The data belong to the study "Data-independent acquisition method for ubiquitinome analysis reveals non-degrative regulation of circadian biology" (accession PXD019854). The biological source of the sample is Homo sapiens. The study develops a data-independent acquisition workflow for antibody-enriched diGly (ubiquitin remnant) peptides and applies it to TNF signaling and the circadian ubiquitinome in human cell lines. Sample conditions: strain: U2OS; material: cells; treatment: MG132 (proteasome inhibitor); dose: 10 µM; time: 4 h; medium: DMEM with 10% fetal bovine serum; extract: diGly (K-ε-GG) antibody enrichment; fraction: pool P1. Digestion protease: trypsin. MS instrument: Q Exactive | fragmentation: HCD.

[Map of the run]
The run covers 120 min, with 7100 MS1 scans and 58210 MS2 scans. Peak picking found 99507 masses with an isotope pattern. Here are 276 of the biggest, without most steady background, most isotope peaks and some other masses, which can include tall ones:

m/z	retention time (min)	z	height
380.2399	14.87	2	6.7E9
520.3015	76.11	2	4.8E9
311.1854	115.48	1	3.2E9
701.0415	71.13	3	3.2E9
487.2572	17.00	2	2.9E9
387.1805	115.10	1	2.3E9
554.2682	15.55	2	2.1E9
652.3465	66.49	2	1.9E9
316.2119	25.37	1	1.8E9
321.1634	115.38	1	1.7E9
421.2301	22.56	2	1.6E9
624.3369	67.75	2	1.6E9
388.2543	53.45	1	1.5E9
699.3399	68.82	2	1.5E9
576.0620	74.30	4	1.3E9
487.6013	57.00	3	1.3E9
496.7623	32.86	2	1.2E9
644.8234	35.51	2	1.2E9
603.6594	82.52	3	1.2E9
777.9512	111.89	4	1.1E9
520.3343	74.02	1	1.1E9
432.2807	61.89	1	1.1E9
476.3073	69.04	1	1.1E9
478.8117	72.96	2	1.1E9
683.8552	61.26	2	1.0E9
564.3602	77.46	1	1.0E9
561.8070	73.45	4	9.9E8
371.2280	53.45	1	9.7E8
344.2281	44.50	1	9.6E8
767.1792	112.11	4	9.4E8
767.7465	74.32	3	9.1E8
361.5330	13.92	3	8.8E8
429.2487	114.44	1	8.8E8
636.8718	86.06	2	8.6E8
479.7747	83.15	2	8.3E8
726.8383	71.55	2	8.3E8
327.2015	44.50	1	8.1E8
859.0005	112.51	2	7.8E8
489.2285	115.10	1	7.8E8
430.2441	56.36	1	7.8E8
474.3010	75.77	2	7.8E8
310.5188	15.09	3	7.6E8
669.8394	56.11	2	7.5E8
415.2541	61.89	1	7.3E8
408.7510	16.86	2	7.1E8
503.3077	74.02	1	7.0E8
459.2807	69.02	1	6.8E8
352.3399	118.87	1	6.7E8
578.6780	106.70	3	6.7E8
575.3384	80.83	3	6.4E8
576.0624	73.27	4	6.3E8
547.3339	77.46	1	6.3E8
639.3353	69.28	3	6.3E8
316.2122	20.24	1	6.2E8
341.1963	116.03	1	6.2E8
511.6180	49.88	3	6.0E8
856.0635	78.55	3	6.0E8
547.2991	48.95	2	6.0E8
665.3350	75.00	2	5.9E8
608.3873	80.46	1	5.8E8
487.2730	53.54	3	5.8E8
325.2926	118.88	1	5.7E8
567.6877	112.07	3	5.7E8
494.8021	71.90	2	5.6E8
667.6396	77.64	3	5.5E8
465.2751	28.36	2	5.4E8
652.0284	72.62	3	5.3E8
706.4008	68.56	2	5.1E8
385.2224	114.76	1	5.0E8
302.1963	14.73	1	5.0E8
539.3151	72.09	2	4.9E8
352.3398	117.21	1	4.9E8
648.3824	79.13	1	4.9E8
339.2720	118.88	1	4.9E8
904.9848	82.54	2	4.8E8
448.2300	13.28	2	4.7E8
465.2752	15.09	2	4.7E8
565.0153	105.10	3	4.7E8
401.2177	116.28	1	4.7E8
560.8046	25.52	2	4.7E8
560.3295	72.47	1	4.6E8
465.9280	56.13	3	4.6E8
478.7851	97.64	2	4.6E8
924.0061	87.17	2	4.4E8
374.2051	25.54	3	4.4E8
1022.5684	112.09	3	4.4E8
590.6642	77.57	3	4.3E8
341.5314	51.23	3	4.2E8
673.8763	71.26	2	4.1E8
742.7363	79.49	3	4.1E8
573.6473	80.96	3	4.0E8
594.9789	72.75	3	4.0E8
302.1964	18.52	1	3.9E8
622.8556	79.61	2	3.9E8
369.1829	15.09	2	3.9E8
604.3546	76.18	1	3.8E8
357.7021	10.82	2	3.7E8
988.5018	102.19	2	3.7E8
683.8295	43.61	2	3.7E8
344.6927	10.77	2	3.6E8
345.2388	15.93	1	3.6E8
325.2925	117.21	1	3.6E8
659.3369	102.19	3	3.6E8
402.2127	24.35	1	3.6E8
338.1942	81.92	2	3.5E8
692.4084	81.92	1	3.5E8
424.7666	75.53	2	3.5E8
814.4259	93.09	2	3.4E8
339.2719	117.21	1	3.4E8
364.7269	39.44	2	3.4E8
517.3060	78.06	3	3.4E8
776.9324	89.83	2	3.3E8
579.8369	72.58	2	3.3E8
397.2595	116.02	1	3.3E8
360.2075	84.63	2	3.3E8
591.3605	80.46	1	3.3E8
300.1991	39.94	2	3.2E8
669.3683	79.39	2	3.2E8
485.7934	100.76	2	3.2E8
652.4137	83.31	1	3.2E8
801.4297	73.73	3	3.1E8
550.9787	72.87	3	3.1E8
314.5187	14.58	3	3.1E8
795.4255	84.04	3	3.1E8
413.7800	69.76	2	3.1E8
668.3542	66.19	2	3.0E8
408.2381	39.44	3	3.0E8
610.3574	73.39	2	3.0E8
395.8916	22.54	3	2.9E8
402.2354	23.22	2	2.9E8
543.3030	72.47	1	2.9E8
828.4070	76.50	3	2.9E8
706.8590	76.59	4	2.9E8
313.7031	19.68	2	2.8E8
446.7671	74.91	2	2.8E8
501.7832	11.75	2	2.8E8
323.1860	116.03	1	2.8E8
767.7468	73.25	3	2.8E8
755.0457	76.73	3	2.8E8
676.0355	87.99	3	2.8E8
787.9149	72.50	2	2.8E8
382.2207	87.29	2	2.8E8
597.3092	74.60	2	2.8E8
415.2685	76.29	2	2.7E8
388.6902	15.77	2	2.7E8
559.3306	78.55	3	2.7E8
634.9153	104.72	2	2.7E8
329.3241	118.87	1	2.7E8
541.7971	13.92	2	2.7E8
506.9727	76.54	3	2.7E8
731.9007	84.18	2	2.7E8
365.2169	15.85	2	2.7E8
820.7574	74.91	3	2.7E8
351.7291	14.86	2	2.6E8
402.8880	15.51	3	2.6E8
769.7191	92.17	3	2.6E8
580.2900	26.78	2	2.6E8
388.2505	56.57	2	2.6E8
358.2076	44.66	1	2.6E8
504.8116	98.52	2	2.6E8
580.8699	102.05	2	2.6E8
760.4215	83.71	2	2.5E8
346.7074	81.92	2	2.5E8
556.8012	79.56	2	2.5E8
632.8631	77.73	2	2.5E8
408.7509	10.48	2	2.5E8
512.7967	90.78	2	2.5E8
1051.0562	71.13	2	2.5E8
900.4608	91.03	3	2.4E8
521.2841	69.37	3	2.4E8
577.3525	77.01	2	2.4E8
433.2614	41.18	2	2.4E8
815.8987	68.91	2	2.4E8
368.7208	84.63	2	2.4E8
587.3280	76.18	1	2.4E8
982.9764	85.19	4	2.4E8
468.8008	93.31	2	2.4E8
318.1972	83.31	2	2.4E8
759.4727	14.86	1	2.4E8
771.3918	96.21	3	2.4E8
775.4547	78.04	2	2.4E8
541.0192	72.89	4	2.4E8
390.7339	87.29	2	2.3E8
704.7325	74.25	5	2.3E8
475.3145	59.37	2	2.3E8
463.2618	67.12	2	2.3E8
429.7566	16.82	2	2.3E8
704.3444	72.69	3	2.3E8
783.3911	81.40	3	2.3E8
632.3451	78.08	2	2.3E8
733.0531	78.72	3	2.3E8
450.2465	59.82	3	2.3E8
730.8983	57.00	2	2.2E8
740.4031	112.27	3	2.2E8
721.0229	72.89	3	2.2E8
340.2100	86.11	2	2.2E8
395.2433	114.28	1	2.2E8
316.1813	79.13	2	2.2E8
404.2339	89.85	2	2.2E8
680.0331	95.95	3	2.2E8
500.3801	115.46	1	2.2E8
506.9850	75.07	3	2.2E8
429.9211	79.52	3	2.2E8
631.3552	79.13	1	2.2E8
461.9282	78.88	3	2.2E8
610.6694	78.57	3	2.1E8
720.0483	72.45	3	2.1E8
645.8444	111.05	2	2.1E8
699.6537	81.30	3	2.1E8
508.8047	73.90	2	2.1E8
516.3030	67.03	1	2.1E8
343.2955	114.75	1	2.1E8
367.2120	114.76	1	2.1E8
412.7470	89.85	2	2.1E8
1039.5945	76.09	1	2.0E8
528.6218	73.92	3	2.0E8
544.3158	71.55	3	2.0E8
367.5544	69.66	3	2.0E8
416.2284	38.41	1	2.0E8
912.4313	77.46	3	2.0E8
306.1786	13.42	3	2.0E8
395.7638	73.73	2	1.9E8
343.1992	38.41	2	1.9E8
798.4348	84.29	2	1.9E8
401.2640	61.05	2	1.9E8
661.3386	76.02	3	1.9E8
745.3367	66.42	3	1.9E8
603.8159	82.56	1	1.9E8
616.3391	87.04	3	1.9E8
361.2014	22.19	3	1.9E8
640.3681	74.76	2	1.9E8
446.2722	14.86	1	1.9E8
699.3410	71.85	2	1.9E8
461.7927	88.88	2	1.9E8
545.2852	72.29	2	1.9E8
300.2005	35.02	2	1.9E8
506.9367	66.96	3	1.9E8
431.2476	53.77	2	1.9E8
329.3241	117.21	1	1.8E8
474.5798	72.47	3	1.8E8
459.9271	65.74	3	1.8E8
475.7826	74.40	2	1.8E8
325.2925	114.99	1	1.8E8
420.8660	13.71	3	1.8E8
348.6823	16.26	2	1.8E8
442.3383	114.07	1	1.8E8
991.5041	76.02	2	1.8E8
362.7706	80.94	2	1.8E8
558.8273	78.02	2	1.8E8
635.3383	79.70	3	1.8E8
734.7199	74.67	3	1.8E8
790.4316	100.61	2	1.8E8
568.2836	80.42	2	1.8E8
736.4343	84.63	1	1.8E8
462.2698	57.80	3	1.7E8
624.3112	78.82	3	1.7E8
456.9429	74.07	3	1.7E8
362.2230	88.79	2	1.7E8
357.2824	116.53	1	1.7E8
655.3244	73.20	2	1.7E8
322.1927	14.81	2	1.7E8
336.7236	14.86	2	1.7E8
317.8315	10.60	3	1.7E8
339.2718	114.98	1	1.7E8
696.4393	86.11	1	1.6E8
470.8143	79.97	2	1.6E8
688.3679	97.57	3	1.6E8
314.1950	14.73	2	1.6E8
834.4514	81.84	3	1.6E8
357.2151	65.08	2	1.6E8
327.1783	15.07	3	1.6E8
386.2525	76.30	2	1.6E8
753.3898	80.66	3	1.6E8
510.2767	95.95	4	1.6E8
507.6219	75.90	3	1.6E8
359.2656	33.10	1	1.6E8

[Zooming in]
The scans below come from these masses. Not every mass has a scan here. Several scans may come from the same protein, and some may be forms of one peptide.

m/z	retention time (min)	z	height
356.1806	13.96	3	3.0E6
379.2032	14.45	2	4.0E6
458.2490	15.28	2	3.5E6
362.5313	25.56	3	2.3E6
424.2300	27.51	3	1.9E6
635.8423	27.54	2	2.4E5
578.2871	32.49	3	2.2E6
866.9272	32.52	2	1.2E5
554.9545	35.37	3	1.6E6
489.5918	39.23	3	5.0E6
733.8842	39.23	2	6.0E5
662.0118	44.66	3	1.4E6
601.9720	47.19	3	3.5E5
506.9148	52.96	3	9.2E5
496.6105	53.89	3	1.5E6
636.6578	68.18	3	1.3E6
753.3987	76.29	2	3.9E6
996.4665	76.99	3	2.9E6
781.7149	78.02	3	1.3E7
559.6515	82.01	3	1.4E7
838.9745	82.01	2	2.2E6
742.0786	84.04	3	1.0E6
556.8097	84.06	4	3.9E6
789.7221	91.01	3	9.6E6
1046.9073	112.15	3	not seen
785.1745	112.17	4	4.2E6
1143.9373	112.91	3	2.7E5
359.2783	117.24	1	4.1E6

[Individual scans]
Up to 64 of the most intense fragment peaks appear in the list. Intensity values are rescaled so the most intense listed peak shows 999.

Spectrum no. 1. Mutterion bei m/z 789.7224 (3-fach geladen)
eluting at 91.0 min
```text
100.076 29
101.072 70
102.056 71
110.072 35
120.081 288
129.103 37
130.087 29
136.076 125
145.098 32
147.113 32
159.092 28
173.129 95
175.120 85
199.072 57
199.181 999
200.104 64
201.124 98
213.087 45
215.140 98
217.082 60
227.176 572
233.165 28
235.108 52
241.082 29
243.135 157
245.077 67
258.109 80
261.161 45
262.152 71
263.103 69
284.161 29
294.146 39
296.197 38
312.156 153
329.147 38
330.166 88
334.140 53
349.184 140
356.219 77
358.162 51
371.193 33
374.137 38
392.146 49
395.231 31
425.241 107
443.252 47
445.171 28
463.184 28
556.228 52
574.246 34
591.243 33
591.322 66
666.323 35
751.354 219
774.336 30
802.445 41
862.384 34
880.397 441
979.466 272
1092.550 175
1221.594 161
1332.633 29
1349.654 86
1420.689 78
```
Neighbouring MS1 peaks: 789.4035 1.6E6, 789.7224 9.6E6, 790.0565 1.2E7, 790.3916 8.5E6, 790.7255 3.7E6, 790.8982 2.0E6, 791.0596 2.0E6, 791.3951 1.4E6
Matches:
* ILESIEDFAQELVEC(cam)K(gg)SSR 0.99
Fragment ions: immonium Q at 101.07, immonium E at 102.06, immonium F at 120.08, int SI-CO at 173.13, y1+ at 175.12, int ES-H2O at 199.07, a2+ at 199.18, int AQ at 200.10, int SI at 201.12, int LE-CO at 215.14, int ES at 217.08, b2+ at 227.18, int DF-CO at 235.11, int LE at 243.14, int ED at 245.08, int QE at 258.11, y2+ at 262.15, int DF at 263.10, int LES-H2O at 312.16, int AQE at 329.15, int LES at 330.17, int DFA at 334.14, y3+ at 349.18, b3+ at 356.22, int IED at 358.16, int QEL at 371.19, int EDF-H2O at 374.14, int EDF at 392.15, b4-H2O+ at 425.24, b4+ at 443.25, int EDFA at 463.18, y4+ at 591.32, y10-H2O++ at 666.32, y5+ at 751.35, y6-H2O+ at 862.38, y6+ at 880.40, y7+ at 979.47, y8+ at 1092.55, y9+ at 1221.59, y10-NH3+ at 1332.63, y10+ at 1349.65, y11+ at 1420.69

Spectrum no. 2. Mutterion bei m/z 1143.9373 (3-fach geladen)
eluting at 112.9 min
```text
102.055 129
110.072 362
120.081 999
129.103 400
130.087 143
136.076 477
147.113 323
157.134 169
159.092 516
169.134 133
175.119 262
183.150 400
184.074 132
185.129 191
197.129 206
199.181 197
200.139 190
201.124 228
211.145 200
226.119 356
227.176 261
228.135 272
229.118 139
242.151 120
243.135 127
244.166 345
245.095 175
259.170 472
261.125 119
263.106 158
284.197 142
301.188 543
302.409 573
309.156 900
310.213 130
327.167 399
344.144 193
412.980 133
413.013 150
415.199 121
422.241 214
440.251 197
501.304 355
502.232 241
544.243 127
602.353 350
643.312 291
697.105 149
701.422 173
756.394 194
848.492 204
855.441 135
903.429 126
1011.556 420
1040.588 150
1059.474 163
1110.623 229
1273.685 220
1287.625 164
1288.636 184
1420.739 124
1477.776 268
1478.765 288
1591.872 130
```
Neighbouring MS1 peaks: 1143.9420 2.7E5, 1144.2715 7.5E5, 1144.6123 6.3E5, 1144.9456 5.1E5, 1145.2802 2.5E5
Matches:
* VEDWLLM(ox)SSPLPQTILLGFYVYFVTSLGPK 0.99
Fragment ions: immonium E at 102.06, immonium F at 120.08, y1-H2O+ at 129.10, y1-NH3+ at 130.09, immonium Y at 136.08, y1+ at 147.11, immonium W at 159.09, int PL-CO at 183.15, int LL-CO at 199.18, a2+ at 201.12, int PL at 211.15, int PQ at 226.12, int LL at 227.18, b2+ at 229.12, y5-H2O++ at 242.15, y2+ at 244.17, int LLG at 284.20, y3+ at 301.19, int PQT-H2O at 309.16, int PQT at 327.17, b3+ at 344.14, int DWL at 415.20, int LPQT at 440.25, y5+ at 501.30, int EDWL at 544.24, y6+ at 602.35, b5+ at 643.31, y7+ at 701.42, b6+ at 756.39, y8+ at 848.49, b7+ at 903.43, y9+ at 1011.56, b9-H2O+ at 1059.47, y10+ at 1110.62, y11+ at 1273.69, b11+ at 1287.63, b11+ M+1 at 1288.64, y13+ at 1477.78

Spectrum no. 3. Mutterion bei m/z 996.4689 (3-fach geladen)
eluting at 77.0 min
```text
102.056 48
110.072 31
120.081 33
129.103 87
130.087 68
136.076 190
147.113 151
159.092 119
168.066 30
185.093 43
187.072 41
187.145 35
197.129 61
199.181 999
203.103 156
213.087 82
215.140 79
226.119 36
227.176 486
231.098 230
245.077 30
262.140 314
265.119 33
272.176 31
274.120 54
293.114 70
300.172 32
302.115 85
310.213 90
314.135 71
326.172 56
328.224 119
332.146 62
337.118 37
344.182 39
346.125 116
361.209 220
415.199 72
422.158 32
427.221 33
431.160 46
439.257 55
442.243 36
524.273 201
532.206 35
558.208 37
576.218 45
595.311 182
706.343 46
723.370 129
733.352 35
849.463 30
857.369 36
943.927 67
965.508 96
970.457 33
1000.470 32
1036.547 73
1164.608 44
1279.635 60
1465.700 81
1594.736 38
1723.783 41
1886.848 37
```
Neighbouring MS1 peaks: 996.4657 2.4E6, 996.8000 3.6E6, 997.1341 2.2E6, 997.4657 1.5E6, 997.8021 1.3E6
Matches:
* LLTETEDWLYEEGEDQAK(gg)QAYVDK 0.99
Fragment ions: immonium E at 102.06, y1-H2O+ at 129.10, y1-NH3+ at 130.09, immonium Y at 136.08, y1+ at 147.11, immonium W at 159.09, int EG at 187.07, int LT-CO at 187.15, int LT-H2O at 197.13, a2+ at 199.18, int TE-CO at 203.10, int TE-H2O at 213.09, int LT at 215.14, b2+ at 227.18, int TE at 231.10, int ED at 245.08, y2+ at 262.14, int YE-CO at 265.12, int WL-CO at 272.18, int DW-CO at 274.12, int YE at 293.11, int WL at 300.17, int DW at 302.12, b3-H2O+ at 310.21, int TET-H2O at 314.14, b3+ at 328.22, int TET at 332.15, y3-NH3+ at 344.18, int TED at 346.13, y3+ at 361.21, int DWL at 415.20, int YEE at 422.16, int EDW at 431.16, b4-H2O+ at 439.26, int QAK(gg) at 442.24, y4+ at 524.27, int TEDW at 532.21, y5+ at 595.31, y6-NH3+ at 706.34, y6+ at 723.37, y12++ at 733.35, y15++ at 943.93, y7+ at 965.51, b8-H2O+ at 970.46, y16++ at 1000.47, y8+ at 1036.55, y9+ at 1164.61, y10+ at 1279.64, y12+ at 1465.70, y13+ at 1594.74, y14+ at 1723.78, y15+ at 1886.85

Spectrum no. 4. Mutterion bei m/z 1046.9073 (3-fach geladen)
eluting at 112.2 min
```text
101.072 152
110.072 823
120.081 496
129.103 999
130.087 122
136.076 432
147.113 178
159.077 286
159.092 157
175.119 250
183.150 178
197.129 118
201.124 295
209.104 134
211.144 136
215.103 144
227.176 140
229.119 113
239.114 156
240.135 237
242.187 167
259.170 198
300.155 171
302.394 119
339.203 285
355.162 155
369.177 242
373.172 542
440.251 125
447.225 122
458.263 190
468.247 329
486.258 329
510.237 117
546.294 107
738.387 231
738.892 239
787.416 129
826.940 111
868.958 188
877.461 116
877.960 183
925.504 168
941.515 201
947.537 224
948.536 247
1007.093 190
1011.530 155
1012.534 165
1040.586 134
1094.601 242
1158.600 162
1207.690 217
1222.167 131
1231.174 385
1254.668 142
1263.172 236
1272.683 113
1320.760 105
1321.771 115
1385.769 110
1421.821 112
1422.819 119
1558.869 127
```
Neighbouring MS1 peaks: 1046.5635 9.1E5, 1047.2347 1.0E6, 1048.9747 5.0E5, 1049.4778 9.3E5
Matches:
* GTVDLKPETAYNLIHTILFGFLALSTM(ox)R at M+1 0.90
Fragment ions: immonium H at 110.07, immonium F at 120.08, immonium Y at 136.08, b2+ at 159.08, y1+ at 175.12, b3-H2O+ at 240.14, b4-H2O+ at 355.16, b4+ at 373.17, a5+ at 458.26, b5-H2O+ at 468.25, b5+ at 486.26, y4+ at 510.24, b15++ at 826.94, b16++ at 877.46, b16++ M+1 at 877.96, y9-CH4SO+ at 947.54, y9-CH4SO+ M+1 at 948.54, y9+ at 1011.53, b10+ at 1012.53, y10-CH4SO+ at 1094.60, y10+ at 1158.60, y11-CH4SO+ at 1207.69, y11-NH3+ at 1254.67, y13-CH4SO+ at 1421.82, y13-CH4SO+ M+1 at 1422.82, y14-CH4SO+ at 1558.87

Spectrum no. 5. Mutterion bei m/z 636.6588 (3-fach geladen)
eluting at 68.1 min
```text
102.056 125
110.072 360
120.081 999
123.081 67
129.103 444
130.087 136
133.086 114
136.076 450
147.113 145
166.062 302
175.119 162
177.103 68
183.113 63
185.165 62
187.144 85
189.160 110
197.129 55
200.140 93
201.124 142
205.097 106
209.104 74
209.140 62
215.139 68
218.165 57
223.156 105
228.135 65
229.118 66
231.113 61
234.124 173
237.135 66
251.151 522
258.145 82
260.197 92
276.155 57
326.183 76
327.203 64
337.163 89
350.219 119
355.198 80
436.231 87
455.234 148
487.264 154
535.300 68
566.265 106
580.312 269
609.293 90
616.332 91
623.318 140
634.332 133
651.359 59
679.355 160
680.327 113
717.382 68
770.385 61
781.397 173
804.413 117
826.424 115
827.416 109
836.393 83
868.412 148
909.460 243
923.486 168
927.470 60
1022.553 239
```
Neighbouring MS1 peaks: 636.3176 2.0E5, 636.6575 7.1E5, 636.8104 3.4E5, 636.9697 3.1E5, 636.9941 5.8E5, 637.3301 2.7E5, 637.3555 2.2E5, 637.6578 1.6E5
Matches:
* (cam)-VNTHGIFTISTASM(ox)VEK 0.55
* VNTH(cam)GIFTISTASM(ox)VEK 0.15
The site of the modification is ambiguous.
Fragment ions (top candidate): immonium E at 102.06, immonium H at 110.07, immonium F at 120.08, a1+ at 129.10, y1-NH3+ at 130.09, y1+ at 147.11, y2-H2O+ at 258.15, y2+ at 276.16, b8-H2O++ at 455.23, b5+ at 566.27, y5+ at 609.29, y6-CH4SO+ at 616.33, a6+ at 651.36, b6+ at 679.36, y6+ at 680.33, y7-CH4SO+ at 717.38, y8-CH4SO+ at 804.41, b7+ at 826.42, y8+ at 868.41, b8-H2O+ at 909.46, b8+ at 927.47, b9-H2O+ at 1022.55

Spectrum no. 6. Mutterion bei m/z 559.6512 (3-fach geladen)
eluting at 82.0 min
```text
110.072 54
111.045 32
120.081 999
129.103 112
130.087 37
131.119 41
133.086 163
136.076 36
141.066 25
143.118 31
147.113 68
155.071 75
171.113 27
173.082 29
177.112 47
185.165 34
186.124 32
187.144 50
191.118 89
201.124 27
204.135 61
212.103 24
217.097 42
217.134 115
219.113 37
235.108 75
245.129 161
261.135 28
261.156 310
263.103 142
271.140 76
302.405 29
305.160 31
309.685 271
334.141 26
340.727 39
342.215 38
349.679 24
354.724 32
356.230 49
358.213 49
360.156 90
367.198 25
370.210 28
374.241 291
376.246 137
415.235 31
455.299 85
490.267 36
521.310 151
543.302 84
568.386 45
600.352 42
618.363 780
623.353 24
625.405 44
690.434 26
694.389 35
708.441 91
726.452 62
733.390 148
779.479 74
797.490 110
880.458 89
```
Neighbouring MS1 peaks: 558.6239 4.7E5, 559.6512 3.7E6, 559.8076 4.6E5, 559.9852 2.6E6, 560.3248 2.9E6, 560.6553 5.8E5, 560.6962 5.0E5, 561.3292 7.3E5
Matches:
* LK(gg)VLGTAFDPFLGGK 0.99
Fragment ions: immonium F at 120.08, y1-H2O+ at 129.10, y1-NH3+ at 130.09, int LG-CO at 143.12, y1+ at 147.11, int LG at 171.11, y2-H2O+ at 186.12, int AF-CO at 191.12, y2+ at 204.14, int PF-CO at 217.13, int AF at 219.11, int FD-CO at 235.11, int PF at 245.13, y3+ at 261.16, int FD at 263.10, y6++ at 309.69, int AFD at 334.14, int K(gg)V at 342.22, b6-H2O++ at 354.72, b2+ at 356.23, int PFL at 358.21, int FDP at 360.16, y7++ at 367.20, y4+ at 374.24, int PFLG at 415.24, b3+ at 455.30, y5+ at 521.31, b4+ at 568.39, y6+ at 618.36, b5+ at 625.41, b6-H2O+ at 708.44, b6+ at 726.45, y7+ at 733.39, b7-H2O+ at 779.48, b7+ at 797.49, y8+ at 880.46

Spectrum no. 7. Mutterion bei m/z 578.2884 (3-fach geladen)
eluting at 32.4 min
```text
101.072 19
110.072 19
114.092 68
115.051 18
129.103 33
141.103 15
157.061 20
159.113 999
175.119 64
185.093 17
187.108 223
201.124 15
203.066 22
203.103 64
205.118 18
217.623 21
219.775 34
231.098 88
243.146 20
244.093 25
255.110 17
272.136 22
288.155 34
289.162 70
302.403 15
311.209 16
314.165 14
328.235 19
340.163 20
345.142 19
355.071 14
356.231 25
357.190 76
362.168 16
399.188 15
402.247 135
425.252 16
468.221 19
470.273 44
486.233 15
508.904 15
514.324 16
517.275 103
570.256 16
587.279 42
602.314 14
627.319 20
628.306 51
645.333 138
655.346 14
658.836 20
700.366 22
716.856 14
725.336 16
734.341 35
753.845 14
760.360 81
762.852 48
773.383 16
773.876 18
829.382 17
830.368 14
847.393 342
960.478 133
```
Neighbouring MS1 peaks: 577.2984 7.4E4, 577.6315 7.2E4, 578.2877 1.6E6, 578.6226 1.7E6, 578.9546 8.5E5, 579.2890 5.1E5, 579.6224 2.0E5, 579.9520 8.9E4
Matches:
* SVTENK(gg)ISDQDLNR 0.99
Fragment ions: immonium Q at 101.07, a2+ at 159.11, y1+ at 175.12, b2+ at 187.11, int VT at 201.12, int SD at 203.07, int TE-CO at 203.10, int TE at 231.10, int EN at 244.09, y2-NH3+ at 272.14, b3+ at 288.16, y2+ at 289.16, y5-H2O++ at 314.17, int K(gg)I-CO at 328.24, int TEN at 345.14, int K(gg)I at 356.23, int NK(gg) at 357.19, b4-H2O+ at 399.19, y3+ at 402.25, int ENK(gg)-H2O at 468.22, int NK(gg)I at 470.27, int ENK(gg) at 486.23, y4+ at 517.28, int TENK(gg) at 587.28, y5-H2O+ at 627.32, y5-NH3+ at 628.31, y5+ at 645.33, y10++ at 658.84, y6+ at 760.36, b6+ at 773.38, y12++ at 773.88, y7-H2O+ at 829.38, y7-NH3+ at 830.37, y7+ at 847.39, y8+ at 960.48

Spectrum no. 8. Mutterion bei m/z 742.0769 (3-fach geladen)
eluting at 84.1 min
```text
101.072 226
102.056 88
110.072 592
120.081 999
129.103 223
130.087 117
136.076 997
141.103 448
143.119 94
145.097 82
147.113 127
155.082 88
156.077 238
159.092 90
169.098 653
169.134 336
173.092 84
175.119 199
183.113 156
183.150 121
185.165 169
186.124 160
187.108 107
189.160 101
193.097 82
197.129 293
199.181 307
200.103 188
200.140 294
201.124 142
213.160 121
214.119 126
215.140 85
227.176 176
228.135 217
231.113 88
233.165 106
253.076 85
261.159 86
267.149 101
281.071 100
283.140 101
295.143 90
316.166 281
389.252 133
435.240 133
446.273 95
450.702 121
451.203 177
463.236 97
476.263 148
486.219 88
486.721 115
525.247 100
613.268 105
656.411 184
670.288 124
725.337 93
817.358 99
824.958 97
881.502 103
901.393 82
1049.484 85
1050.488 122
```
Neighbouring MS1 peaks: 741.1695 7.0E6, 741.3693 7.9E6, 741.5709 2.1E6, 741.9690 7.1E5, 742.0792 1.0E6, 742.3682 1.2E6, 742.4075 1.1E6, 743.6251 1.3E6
Matches:
* PAFFLESVDAHLQIGPLK(gg)K 0.85
Fragment ions: immonium Q at 101.07, immonium E at 102.06, immonium H at 110.07, immonium F at 120.08, y1-H2O+ at 129.10, y1-NH3+ at 130.09, a2+ at 141.10, y1+ at 147.11, b2+ at 169.10, b3+ at 316.17, y2+ at 389.25, a4+ at 435.24, b4+ at 463.24, y5+ at 656.41, y14++ at 824.96, y15++ at 881.50

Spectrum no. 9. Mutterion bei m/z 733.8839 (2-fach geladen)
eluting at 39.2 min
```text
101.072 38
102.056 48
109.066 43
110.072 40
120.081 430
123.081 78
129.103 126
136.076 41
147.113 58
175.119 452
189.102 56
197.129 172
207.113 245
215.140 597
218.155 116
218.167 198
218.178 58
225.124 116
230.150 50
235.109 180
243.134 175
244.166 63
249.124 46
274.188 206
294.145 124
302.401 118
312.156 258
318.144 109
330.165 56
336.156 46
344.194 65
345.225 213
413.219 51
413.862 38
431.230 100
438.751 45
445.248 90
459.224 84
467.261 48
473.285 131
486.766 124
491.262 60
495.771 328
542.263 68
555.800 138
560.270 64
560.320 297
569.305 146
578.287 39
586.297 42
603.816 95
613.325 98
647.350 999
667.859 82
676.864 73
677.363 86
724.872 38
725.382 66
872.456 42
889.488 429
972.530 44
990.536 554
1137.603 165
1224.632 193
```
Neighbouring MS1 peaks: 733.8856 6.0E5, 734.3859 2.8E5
Matches:
* ELSFTK(gg)SSQAVR 0.99
Fragment ions: immonium Q at 101.07, a1+ at 102.06, immonium F at 120.08, y1+ at 175.12, int SF-CO at 207.11, a2+ at 215.14, b2-H2O+ at 225.12, int SF at 235.11, b2+ at 243.13, int FT at 249.12, y2+ at 274.19, b3-H2O+ at 312.16, int SFT-H2O at 318.14, b3+ at 330.17, int SFT at 336.16, int TK(gg) at 344.19, y3+ at 345.23, int TK(gg)S-H2O at 413.22, int TK(gg)S at 431.23, y7++ at 445.25, b4-H2O+ at 459.22, y4+ at 473.29, y8-H2O++ at 486.77, int FTK(gg) at 491.26, y8++ at 495.77, b5-H2O+ at 560.27, y5+ at 560.32, y9++ at 569.31, b5+ at 578.29, y10-H2O++ at 603.82, y6+ at 647.35, y7-NH3+ at 872.46, y7+ at 889.49, y8-H2O+ at 972.53, y8+ at 990.54, y9+ at 1137.60, y10+ at 1224.63

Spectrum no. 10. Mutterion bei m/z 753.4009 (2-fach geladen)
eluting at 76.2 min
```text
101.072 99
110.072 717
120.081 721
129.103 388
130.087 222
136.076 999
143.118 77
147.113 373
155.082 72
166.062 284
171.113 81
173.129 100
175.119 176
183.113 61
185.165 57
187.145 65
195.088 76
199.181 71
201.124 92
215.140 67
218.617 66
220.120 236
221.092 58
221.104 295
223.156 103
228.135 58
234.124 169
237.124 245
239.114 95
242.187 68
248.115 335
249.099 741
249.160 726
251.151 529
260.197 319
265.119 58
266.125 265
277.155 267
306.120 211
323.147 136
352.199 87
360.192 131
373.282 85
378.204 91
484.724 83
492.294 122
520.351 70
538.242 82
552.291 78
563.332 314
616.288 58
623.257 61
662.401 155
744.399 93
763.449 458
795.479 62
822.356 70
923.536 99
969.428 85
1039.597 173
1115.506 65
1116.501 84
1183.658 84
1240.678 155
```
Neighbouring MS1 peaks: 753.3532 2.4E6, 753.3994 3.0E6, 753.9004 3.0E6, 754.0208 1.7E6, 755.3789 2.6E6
Matches:
* QHGPYGAGAFFILK 0.99
Fragment ions: a1+ at 101.07, immonium H at 110.07, immonium F at 120.08, y1-H2O+ at 129.10, y1-NH3+ at 130.09, immonium Y at 136.08, y1+ at 147.11, int GP at 155.08, int HG at 195.09, int YG at 221.09, y2-H2O+ at 242.19, b2-H2O+ at 248.12, b2-NH3+ at 249.10, y2+ at 260.20, b2+ at 266.13, b3-NH3+ at 306.12, b3+ at 323.15, y3+ at 373.28, b10-H2O++ at 484.72, y4+ at 520.35, b6-NH3+ at 623.26, p-H2O++ at 744.40, y7+ at 795.48, b9-NH3+ at 822.36, y9+ at 923.54, b10-NH3+ at 969.43, b11-H2O+ at 1115.51, b11-NH3+ at 1116.50, y11+ at 1183.66, y12+ at 1240.68

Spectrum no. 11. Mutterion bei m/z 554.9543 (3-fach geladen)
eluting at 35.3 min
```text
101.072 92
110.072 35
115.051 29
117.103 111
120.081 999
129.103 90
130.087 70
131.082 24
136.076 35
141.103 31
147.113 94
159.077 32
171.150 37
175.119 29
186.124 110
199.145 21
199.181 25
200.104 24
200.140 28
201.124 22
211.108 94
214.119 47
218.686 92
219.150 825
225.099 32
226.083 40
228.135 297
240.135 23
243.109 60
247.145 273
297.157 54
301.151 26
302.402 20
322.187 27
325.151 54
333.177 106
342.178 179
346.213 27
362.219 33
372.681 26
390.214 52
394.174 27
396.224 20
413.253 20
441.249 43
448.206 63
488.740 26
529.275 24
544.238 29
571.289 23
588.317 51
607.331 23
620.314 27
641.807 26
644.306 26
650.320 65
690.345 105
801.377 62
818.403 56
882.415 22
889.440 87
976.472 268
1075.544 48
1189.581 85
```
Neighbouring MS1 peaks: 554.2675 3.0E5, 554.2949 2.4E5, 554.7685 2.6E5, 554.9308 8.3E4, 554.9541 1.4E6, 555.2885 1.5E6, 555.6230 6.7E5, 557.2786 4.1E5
Matches:
* FVVQNVSAQK(gg)DGEK 0.99
Fragment ions: immonium Q at 101.07, immonium F at 120.08, y1-H2O+ at 129.10, y1-NH3+ at 130.09, int SA-CO at 131.08, y1+ at 147.11, int SA at 159.08, int VV-CO at 171.15, int NV-CO at 186.12, int VV at 199.15, int AQ at 200.10, int VQ-CO at 200.14, int NV at 214.12, a2+ at 219.15, int VQ at 228.14, int QN at 243.11, b2+ at 247.15, int NVS at 301.15, y3+ at 333.18, int VQN at 342.18, b3+ at 346.21, int VVQN at 441.25, y4+ at 448.21, y8++ at 488.74, y9-H2O++ at 529.28, int K(gg)DGE at 544.24, b5-NH3+ at 571.29, b5+ at 588.32, y11-H2O++ at 650.32, y5+ at 690.35, y6-NH3+ at 801.38, y6+ at 818.40, y7+ at 889.44, y8+ at 976.47, y9+ at 1075.54, y10+ at 1189.58

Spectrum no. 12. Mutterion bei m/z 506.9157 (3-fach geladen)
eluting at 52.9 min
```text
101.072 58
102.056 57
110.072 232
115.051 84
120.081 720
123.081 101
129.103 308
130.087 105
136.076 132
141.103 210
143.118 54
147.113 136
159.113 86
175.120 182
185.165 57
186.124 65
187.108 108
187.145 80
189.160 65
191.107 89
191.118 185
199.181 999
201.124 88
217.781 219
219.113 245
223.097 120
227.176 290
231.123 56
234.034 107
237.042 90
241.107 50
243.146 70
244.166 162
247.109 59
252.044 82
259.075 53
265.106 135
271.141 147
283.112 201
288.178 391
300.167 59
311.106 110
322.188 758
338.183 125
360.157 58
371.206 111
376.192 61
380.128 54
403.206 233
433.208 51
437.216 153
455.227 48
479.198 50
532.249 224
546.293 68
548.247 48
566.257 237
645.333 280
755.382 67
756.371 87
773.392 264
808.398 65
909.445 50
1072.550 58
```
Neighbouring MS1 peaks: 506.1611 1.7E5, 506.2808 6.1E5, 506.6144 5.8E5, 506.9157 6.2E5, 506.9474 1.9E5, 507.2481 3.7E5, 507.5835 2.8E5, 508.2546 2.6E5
Matches:
* M(ox)YSVLTK(gg)EDFR 0.99
Fragment ions: immonium E at 102.06, immonium F at 120.08, immonium Y at 136.08, y1+ at 175.12, y3++ at 219.11, b2-CH4SO+ at 247.11, a2+ at 283.11, b2+ at 311.11, y2+ at 322.19, b3-H2O+ at 380.13, b4-CH4SO+ at 433.21, y3+ at 437.22, y6++ at 455.23, b4-H2O+ at 479.20, b5-CH4SO+ at 546.29, y4-H2O+ at 548.25, y4+ at 566.26, y5+ at 808.40, y6+ at 909.45

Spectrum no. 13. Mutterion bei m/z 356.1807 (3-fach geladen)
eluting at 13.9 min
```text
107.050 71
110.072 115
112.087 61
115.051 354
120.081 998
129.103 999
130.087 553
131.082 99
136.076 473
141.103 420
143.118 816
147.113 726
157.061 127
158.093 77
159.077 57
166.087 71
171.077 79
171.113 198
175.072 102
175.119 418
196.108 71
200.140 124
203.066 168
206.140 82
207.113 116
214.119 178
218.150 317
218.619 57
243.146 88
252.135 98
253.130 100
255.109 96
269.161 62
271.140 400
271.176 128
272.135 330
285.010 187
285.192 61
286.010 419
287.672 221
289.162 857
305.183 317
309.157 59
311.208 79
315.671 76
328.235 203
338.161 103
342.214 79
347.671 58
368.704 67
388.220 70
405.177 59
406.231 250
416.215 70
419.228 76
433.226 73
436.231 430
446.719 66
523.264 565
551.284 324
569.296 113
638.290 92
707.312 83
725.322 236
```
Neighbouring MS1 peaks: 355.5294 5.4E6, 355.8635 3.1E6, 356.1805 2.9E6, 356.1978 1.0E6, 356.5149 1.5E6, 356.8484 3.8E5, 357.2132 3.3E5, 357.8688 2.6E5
Matches:
* VK(gg)SDSFNR 0.99
Fragment ions: immonium R-NH3 at 112.09, immonium F at 120.08, y1-NH3+ at 158.09, y1+ at 175.12, y3++ at 218.62, y4-H2O++ at 253.13, y2-NH3+ at 272.14, y2+ at 289.16, b2+ at 342.21, y3+ at 436.23, y4+ at 523.26, y5+ at 638.29, y6-H2O+ at 707.31, y6+ at 725.32

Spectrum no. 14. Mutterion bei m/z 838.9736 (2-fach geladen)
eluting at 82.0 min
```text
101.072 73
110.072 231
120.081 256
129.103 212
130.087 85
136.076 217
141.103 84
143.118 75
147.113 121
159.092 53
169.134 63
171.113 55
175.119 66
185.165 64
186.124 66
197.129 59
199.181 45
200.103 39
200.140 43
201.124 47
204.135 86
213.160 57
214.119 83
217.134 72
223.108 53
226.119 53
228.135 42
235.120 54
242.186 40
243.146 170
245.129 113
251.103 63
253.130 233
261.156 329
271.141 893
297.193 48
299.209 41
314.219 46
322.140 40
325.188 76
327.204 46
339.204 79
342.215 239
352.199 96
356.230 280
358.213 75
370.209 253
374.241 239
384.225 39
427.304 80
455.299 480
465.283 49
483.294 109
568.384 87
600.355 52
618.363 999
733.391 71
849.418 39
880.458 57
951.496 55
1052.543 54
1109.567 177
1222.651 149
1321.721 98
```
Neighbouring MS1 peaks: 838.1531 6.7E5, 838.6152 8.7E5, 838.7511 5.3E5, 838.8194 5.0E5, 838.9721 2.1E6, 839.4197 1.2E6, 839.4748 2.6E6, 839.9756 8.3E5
The same neutral mass as scan 6, at another charge and at about the same time. Recurring here: that scan's b4+, y1+, y2+, y3+, y4+, y6+, y7+ and y8+.
Matches:
* LK(gg)VLGTAFDPFLGGK 0.99
Fragment ions: immonium F at 120.08, y1-H2O+ at 129.10, y1-NH3+ at 130.09, int LG-CO at 143.12, y1+ at 147.11, int LG at 171.11, int VL-CO at 185.17, y2-H2O+ at 186.12, y2+ at 204.14, int VL at 213.16, int PF-CO at 217.13, int LGG at 228.14, y3-H2O+ at 243.15, int PF at 245.13, y3+ at 261.16, int K(gg)V-CO at 314.22, b2-NH3+ at 339.20, int K(gg)V at 342.22, b2+ at 356.23, int PFL at 358.21, y4+ at 374.24, a3+ at 427.30, b3+ at 455.30, b4+ at 568.38, y6+ at 618.36, y7+ at 733.39, y8+ at 880.46, y9+ at 951.50, y10+ at 1052.54, y11+ at 1109.57, y12+ at 1222.65, y13+ at 1321.72

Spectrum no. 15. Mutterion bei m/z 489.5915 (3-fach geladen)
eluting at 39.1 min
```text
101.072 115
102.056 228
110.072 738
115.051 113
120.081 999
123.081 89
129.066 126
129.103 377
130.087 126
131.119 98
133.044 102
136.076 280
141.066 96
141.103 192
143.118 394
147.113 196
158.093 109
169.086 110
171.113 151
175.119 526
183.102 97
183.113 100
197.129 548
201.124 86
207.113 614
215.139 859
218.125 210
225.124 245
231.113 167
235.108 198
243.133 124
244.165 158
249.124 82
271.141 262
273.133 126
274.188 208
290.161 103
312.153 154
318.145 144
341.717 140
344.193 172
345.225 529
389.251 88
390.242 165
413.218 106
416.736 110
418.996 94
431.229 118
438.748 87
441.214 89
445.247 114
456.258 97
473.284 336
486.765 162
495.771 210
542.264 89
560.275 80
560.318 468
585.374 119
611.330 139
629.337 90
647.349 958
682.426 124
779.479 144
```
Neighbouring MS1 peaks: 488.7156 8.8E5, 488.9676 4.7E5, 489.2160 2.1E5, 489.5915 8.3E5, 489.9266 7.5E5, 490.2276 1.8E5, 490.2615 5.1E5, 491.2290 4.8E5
Same neutral mass as scan 9, at another charge and at about the same time. The peaks in common include that scan's y1+, y2+, y3+, y4+, y5+, y6+, y7++ and y8++.
Matches:
* ELSFTK(gg)SSQAVR 0.99
Fragment ions: immonium Q at 101.07, a1+ at 102.06, immonium F at 120.08, int AV-CO at 143.12, y1-NH3+ at 158.09, int AV at 171.11, y1+ at 175.12, int LS-H2O at 183.11, int LS at 201.12, int SF-CO at 207.11, a2+ at 215.14, b2-H2O+ at 225.12, int FT-H2O at 231.11, int SF at 235.11, b2+ at 243.13, int FT at 249.12, y2+ at 274.19, b3-H2O+ at 312.15, int TK(gg) at 344.19, y3+ at 345.23, int TK(gg)S-H2O at 413.22, int TK(gg)S at 431.23, y7++ at 445.25, y4-NH3+ at 456.26, y4+ at 473.28, y8-H2O++ at 486.77, y8++ at 495.77, b5-H2O+ at 560.28, y5+ at 560.32, y6-H2O+ at 629.34, y6+ at 647.35

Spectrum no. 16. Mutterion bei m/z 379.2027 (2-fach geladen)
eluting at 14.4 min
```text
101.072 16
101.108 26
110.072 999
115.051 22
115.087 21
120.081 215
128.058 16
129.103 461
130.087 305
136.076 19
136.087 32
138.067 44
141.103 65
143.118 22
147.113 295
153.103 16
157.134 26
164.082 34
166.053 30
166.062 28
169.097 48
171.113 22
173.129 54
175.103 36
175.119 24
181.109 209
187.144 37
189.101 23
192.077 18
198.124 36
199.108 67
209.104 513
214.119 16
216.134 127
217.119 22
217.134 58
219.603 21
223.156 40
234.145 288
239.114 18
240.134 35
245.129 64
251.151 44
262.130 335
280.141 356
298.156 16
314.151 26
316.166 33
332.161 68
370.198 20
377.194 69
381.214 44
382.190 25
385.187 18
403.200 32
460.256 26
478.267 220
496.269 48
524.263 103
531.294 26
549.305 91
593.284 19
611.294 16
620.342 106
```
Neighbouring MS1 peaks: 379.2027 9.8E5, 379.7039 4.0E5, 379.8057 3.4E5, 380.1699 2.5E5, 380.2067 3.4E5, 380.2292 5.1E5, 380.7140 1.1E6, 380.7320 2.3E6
Matches:
* HAAPFSK 0.99
Fragment ions: immonium K at 101.11, immonium H at 110.07, immonium F at 120.08, y1-H2O+ at 129.10, y1-NH3+ at 130.09, int AP-CO at 141.10, y1+ at 147.11, int AP at 169.10, a2+ at 181.11, b4++ at 189.10, b2+ at 209.10, y2-H2O+ at 216.13, y2-NH3+ at 217.12, int PF-CO at 217.13, y2+ at 234.15, int AAP at 240.13, int PF at 245.13, b3-H2O+ at 262.13, b3+ at 280.14, int PFS-H2O at 314.15, int APF at 316.17, int PFS at 332.16, p-H2O++ at 370.20, b4+ at 377.19, y3+ at 381.21, int APFS at 403.20, y4-H2O+ at 460.26, y4+ at 478.27, a5+ at 496.27, b5+ at 524.26, y5-H2O+ at 531.29, y5+ at 549.31, b6-H2O+ at 593.28, b6+ at 611.29, y6+ at 620.34

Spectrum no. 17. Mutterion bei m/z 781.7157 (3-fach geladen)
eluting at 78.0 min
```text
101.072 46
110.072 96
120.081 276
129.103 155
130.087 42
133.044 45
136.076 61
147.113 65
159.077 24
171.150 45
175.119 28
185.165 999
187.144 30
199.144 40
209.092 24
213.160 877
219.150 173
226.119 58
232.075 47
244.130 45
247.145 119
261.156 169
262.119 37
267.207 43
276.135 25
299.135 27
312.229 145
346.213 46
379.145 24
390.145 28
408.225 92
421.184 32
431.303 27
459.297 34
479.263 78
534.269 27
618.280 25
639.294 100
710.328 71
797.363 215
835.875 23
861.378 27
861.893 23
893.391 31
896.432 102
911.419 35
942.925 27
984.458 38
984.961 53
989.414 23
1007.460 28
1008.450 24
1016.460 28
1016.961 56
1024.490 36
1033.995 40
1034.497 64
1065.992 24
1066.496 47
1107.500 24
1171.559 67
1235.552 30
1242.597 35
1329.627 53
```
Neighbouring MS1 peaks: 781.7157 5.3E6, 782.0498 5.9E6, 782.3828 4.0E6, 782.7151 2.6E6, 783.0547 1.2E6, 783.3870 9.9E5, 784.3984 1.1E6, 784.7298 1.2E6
Matches:
* IVVFVDM(ox)GHSAFQVSAC(cam)AFNK 0.99
Fragment ions: immonium Q at 101.07, immonium H at 110.07, immonium F at 120.08, y1-H2O+ at 129.10, y1-NH3+ at 130.09, immonium C(cam) at 133.04, y1+ at 147.11, int SA at 159.08, int VV-CO at 171.15, a2+ at 185.17, int VV at 199.14, b2+ at 213.16, int VF-CO at 219.15, int AC(cam) at 232.08, y2-NH3+ at 244.13, int VF at 247.15, y2+ at 261.16, int FN at 262.12, int FQ at 276.14, b3+ at 312.23, int VVF at 346.21, int C(cam)AF at 379.15, int SAC(cam)A at 390.15, y3+ at 408.23, a4+ at 431.30, b4+ at 459.30, y4+ at 479.26, y5+ at 639.29, y6+ at 710.33, y7+ at 797.36, y15++ at 835.88, y16++ at 893.39, y8+ at 896.43, y17++ at 942.93, y18-CH4SO++ at 984.46, y18-CH4SO++ M+1 at 984.96, y9-NH3+ at 1007.46, y18++ at 1016.46, y18++ M+1 at 1016.96, y9+ at 1024.49, y19-CH4SO++ at 1034.00, y19-CH4SO++ M+1 at 1034.50, y19++ at 1065.99, y19++ M+1 at 1066.50, y10+ at 1171.56, y11+ at 1242.60, y12+ at 1329.63

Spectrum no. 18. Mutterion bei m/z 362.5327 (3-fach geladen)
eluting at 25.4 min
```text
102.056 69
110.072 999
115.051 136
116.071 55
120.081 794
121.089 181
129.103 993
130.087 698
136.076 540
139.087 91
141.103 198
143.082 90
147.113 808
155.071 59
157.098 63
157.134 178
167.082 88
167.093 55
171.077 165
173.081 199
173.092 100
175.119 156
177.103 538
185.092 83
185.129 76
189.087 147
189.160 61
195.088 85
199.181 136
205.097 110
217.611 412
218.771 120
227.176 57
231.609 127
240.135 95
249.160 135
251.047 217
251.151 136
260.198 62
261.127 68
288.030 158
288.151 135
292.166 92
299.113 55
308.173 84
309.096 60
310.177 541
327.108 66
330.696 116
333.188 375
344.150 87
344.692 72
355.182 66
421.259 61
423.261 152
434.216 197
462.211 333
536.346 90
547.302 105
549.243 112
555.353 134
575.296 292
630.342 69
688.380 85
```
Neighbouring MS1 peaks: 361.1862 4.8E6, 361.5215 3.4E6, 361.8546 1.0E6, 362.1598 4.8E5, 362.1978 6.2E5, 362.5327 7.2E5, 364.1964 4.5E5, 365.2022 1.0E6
Matches: no peptide assigned

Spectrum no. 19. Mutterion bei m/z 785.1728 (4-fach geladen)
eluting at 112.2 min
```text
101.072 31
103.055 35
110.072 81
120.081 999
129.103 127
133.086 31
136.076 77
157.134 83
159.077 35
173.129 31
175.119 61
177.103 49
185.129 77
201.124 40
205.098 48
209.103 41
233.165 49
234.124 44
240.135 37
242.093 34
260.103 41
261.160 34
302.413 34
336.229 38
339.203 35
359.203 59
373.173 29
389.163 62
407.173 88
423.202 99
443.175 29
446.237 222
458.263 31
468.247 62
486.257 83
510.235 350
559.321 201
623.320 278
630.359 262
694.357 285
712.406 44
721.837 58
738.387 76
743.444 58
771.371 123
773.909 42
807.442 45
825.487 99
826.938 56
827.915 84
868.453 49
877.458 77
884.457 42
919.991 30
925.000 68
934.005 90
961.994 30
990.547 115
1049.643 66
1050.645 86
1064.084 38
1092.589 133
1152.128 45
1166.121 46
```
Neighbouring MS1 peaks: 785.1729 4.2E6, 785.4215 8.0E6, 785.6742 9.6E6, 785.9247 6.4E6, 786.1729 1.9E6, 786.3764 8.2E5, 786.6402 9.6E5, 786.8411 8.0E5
Matches:
* GTVDLKPETAYNLIHTILFGFLALSTM(ox)R 0.99
Fragment ions: immonium H at 110.07, immonium F at 120.08, immonium Y at 136.08, int LA-CO at 157.13, b2+ at 159.08, int TV-CO at 173.13, y1+ at 175.12, int FG-CO at 177.10, int LA at 185.13, int TV at 201.12, int FG at 205.10, int LF-CO at 233.17, b3-H2O+ at 240.14, int LF at 261.16, y3-CH4SO+ at 359.20, b4+ at 373.17, y3+ at 423.20, y4-CH4SO+ at 446.24, a5+ at 458.26, b5-H2O+ at 468.25, b5+ at 486.26, y4+ at 510.24, y5-CH4SO+ at 559.32, y5+ at 623.32, y6-CH4SO+ at 630.36, y6+ at 694.36, y7-CH4SO+ at 743.44, y7+ at 807.44, b15++ at 826.94, b16-H2O++ at 868.45, b16++ at 877.46, b17-H2O++ at 925.00, b17++ at 934.01, b18++ at 990.55, b19++ at 1064.08, b20++ at 1092.59, b21++ at 1166.12

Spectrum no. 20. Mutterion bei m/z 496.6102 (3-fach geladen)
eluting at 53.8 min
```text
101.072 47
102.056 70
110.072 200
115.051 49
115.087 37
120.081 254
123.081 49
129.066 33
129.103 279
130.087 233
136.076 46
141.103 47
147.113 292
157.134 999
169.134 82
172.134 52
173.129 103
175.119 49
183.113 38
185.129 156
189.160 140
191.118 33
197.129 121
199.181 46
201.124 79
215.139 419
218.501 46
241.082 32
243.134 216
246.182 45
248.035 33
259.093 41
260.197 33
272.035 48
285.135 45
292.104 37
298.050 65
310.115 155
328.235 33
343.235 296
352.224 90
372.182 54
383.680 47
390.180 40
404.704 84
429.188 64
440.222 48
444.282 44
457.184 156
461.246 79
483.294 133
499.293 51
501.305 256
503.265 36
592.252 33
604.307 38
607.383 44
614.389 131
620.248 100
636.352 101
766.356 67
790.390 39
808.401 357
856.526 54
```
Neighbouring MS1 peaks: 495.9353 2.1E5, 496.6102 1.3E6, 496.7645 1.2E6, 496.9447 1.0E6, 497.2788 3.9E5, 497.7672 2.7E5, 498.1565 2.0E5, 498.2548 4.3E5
Matches:
* LEELM(ox)K(gg)IGTPVK 0.99
Fragment ions: immonium E at 102.06, y1-H2O+ at 129.10, y1-NH3+ at 130.09, y1+ at 147.11, a2+ at 215.14, b2+ at 243.13, y2+ at 246.18, y3+ at 343.24, b3+ at 372.18, y4+ at 444.28, y5-H2O+ at 483.29, y5+ at 501.31, int LM(ox)K(gg) at 503.27, y6+ at 614.39, y7+ at 856.53

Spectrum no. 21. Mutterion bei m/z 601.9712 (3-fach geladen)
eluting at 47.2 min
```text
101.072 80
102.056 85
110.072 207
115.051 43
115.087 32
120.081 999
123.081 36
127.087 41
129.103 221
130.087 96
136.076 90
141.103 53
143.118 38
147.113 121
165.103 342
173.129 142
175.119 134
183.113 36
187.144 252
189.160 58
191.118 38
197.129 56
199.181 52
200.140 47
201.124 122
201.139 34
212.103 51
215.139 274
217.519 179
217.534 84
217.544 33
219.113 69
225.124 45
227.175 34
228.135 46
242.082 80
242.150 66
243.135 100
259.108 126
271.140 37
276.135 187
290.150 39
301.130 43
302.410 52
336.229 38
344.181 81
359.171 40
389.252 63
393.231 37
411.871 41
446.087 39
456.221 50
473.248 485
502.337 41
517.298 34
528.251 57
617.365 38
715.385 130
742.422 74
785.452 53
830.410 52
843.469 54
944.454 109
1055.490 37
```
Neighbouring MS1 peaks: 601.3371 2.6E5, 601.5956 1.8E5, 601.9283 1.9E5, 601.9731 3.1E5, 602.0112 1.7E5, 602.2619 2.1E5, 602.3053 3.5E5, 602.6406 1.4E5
Matches:
* FQTIELQNDK(gg)PNSR 0.90
Fragment ions: immonium Q at 101.07, immonium E at 102.06, immonium F at 120.08, y1+ at 175.12, b2-NH3+ at 259.11, b2+ at 276.14, int TIE at 344.18, b3-H2O+ at 359.17, y4-NH3+ at 456.22, y4+ at 473.25, y8-NH3++ at 528.25, y5+ at 715.39, y6+ at 830.41, y7+ at 944.45, y8-NH3+ at 1055.49

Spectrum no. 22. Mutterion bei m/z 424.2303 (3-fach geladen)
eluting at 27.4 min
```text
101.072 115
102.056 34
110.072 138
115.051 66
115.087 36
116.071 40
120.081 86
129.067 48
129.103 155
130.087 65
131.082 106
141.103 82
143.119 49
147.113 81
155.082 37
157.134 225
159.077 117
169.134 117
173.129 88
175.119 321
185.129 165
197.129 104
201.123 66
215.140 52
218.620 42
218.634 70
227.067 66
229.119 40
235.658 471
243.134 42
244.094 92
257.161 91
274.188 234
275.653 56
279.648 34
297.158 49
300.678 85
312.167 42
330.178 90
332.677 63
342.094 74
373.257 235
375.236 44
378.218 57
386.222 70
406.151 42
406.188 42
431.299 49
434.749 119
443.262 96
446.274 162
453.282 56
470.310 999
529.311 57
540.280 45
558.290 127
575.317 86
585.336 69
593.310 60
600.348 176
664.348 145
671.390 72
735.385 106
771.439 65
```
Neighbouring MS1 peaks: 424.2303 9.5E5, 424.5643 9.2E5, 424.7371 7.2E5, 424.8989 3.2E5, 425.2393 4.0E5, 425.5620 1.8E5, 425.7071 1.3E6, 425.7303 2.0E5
Matches:
* K(gg)SLDQDPVVR 0.99
Fragment ions: immonium Q at 101.07, int PV-CO at 169.13, int SL-CO at 173.13, y1+ at 175.12, int PV at 197.13, int SL at 201.12, int LD at 229.12, y4++ at 235.66, int DQ at 244.09, y2-NH3+ at 257.16, y2+ at 274.19, b4++ at 279.65, b2-H2O+ at 312.17, b2+ at 330.18, y3+ at 373.26, b3+ at 443.26, y4-NH3+ at 453.28, y4+ at 470.31, b4-H2O+ at 540.28, b4+ at 558.29, y5+ at 585.34
Probably co-isolated: LAAM(ox)ASIR (2+), giving b2+ at 185.13, y3+ at 375.24, y4+ at 446.27, y5+ at 593.31, y6+ at 664.35, y7+ at 735.39

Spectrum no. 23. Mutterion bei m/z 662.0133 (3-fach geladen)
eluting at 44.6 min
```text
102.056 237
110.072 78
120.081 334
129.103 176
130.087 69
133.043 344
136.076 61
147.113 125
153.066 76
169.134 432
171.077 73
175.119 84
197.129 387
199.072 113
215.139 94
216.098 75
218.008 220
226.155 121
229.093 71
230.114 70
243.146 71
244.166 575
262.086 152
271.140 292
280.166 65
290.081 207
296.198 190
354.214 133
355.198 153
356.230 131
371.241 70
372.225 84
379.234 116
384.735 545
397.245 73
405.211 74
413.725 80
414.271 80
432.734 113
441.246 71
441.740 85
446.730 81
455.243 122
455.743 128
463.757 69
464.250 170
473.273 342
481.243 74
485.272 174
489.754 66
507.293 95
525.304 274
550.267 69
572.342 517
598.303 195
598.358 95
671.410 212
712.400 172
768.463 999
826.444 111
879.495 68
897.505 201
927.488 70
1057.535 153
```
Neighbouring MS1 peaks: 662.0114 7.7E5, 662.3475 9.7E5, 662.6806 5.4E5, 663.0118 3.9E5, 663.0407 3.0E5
Matches:
* IK(gg)ELNNTC(cam)EPVVTQPK 0.99
Fragment ions: immonium E at 102.06, y1-H2O+ at 129.10, y1-NH3+ at 130.09, immonium C(cam) at 133.04, y1+ at 147.11, int PV-CO at 169.13, int PV at 197.13, int NT at 216.10, y2-H2O+ at 226.16, int NN at 229.09, int TQ at 230.11, y2+ at 244.17, int TC(cam) at 262.09, int C(cam)E at 290.08, int PVV at 296.20, y3-H2O+ at 354.21, y3-NH3+ at 355.20, b2+ at 356.23, y3+ at 372.23, y7++ at 384.74, int PVVT at 397.25, b6-NH3++ at 405.21, b6++ at 413.73, b7-H2O++ at 455.24, b7-H2O++ M+1 at 455.74, b7++ at 464.25, y4+ at 473.27, b3+ at 485.27, int PVVTQ at 525.30, y5+ at 572.34, b4+ at 598.36, y6+ at 671.41, b5+ at 712.40, y7+ at 768.46, b6+ at 826.44, y8-H2O+ at 879.50, y8+ at 897.51, b7+ at 927.49, y9+ at 1057.54

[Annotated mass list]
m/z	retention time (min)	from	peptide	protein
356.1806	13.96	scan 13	VK(gg)SDSFNR	PPP2R3A
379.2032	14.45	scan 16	HAAPFSK	HSPH1 (or a close relative)
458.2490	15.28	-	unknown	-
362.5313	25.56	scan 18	unknown	-
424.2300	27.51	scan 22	K(gg)SLDQDPVVR	HSPH1
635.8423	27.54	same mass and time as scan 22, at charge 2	K(gg)SLDQDPVVR	HSPH1
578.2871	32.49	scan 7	SVTENK(gg)ISDQDLNR	POP1
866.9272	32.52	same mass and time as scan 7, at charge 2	SVTENK(gg)ISDQDLNR	POP1
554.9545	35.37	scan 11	FVVQNVSAQK(gg)DGEK	HSPH1
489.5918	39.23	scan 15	ELSFTK(gg)SSQAVR	TRIM47
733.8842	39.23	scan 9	ELSFTK(gg)SSQAVR	TRIM47
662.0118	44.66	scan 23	IK(gg)ELNNTC(cam)EPVVTQPK	HSPH1
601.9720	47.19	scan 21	FQTIELQNDK(gg)PNSR	PPP2R3A
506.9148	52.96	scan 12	M(ox)YSVLTK(gg)EDFR	RAB3GAP1
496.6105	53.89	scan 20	LEELM(ox)K(gg)IGTPVK	HSPH1
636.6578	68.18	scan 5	(cam)-VNTHGIFTISTASM(ox)VEK (uncertain)	HSPH1, if the peptide is right
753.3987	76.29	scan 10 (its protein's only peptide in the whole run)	QHGPYGAGAFFILK	DMAC2 (rests on one peptide)
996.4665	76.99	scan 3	LLTETEDWLYEEGEDQAK(gg)QAYVDK	HSPH1
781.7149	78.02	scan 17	IVVFVDM(ox)GHSAFQVSAC(cam)AFNK	HSPH1
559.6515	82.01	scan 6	LK(gg)VLGTAFDPFLGGK	HSPH1
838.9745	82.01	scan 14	LK(gg)VLGTAFDPFLGGK	HSPH1
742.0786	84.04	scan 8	PAFFLESVDAHLQIGPLK(gg)K	TRIM47
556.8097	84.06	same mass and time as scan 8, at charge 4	PAFFLESVDAHLQIGPLK(gg)K	TRIM47
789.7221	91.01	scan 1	ILESIEDFAQELVEC(cam)K(gg)SSR	PPP2R3A
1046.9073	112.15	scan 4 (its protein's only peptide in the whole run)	GTVDLKPETAYNLIHTILFGFLALSTM(ox)R at M+1	DPY19L3 (rests on one peptide)
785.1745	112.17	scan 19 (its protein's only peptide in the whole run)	GTVDLKPETAYNLIHTILFGFLALSTM(ox)R	DPY19L3 (rests on one peptide)
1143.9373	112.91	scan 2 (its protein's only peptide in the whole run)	VEDWLLM(ox)SSPLPQTILLGFYVYFVTSLGPK	ELOVL7 (rests on one peptide)
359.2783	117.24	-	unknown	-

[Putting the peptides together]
- Scans 1, 13 and 21: 3 peptides of Serine/threonine-protein phosphatase 2A regulatory subunit B'' subunit alpha (PPP2R3A, Q06190). These scans cover residues 146-153, 348-361 and 594-612 of its 1150 residues.
- Scans 3, 6, 11, 14, 16, 17, 20, 22 and 23: 8 peptides of Heat shock protein 105 kDa (HSPH1, Q92598). These scans cover residues 197-217, 220-234, 424-430, 462-475, 668-703, 772-781 and 789-804 of its 858 residues. 1 of the peptides could also come from a close relative. Scan 5 may belong here too.
- Scans 8, 9 and 15: 2 peptides of E3 ubiquitin-protein ligase TRIM47 (TRIM47, Q96LD4). These scans cover residues 356-367 and 611-629 of its 638 residues.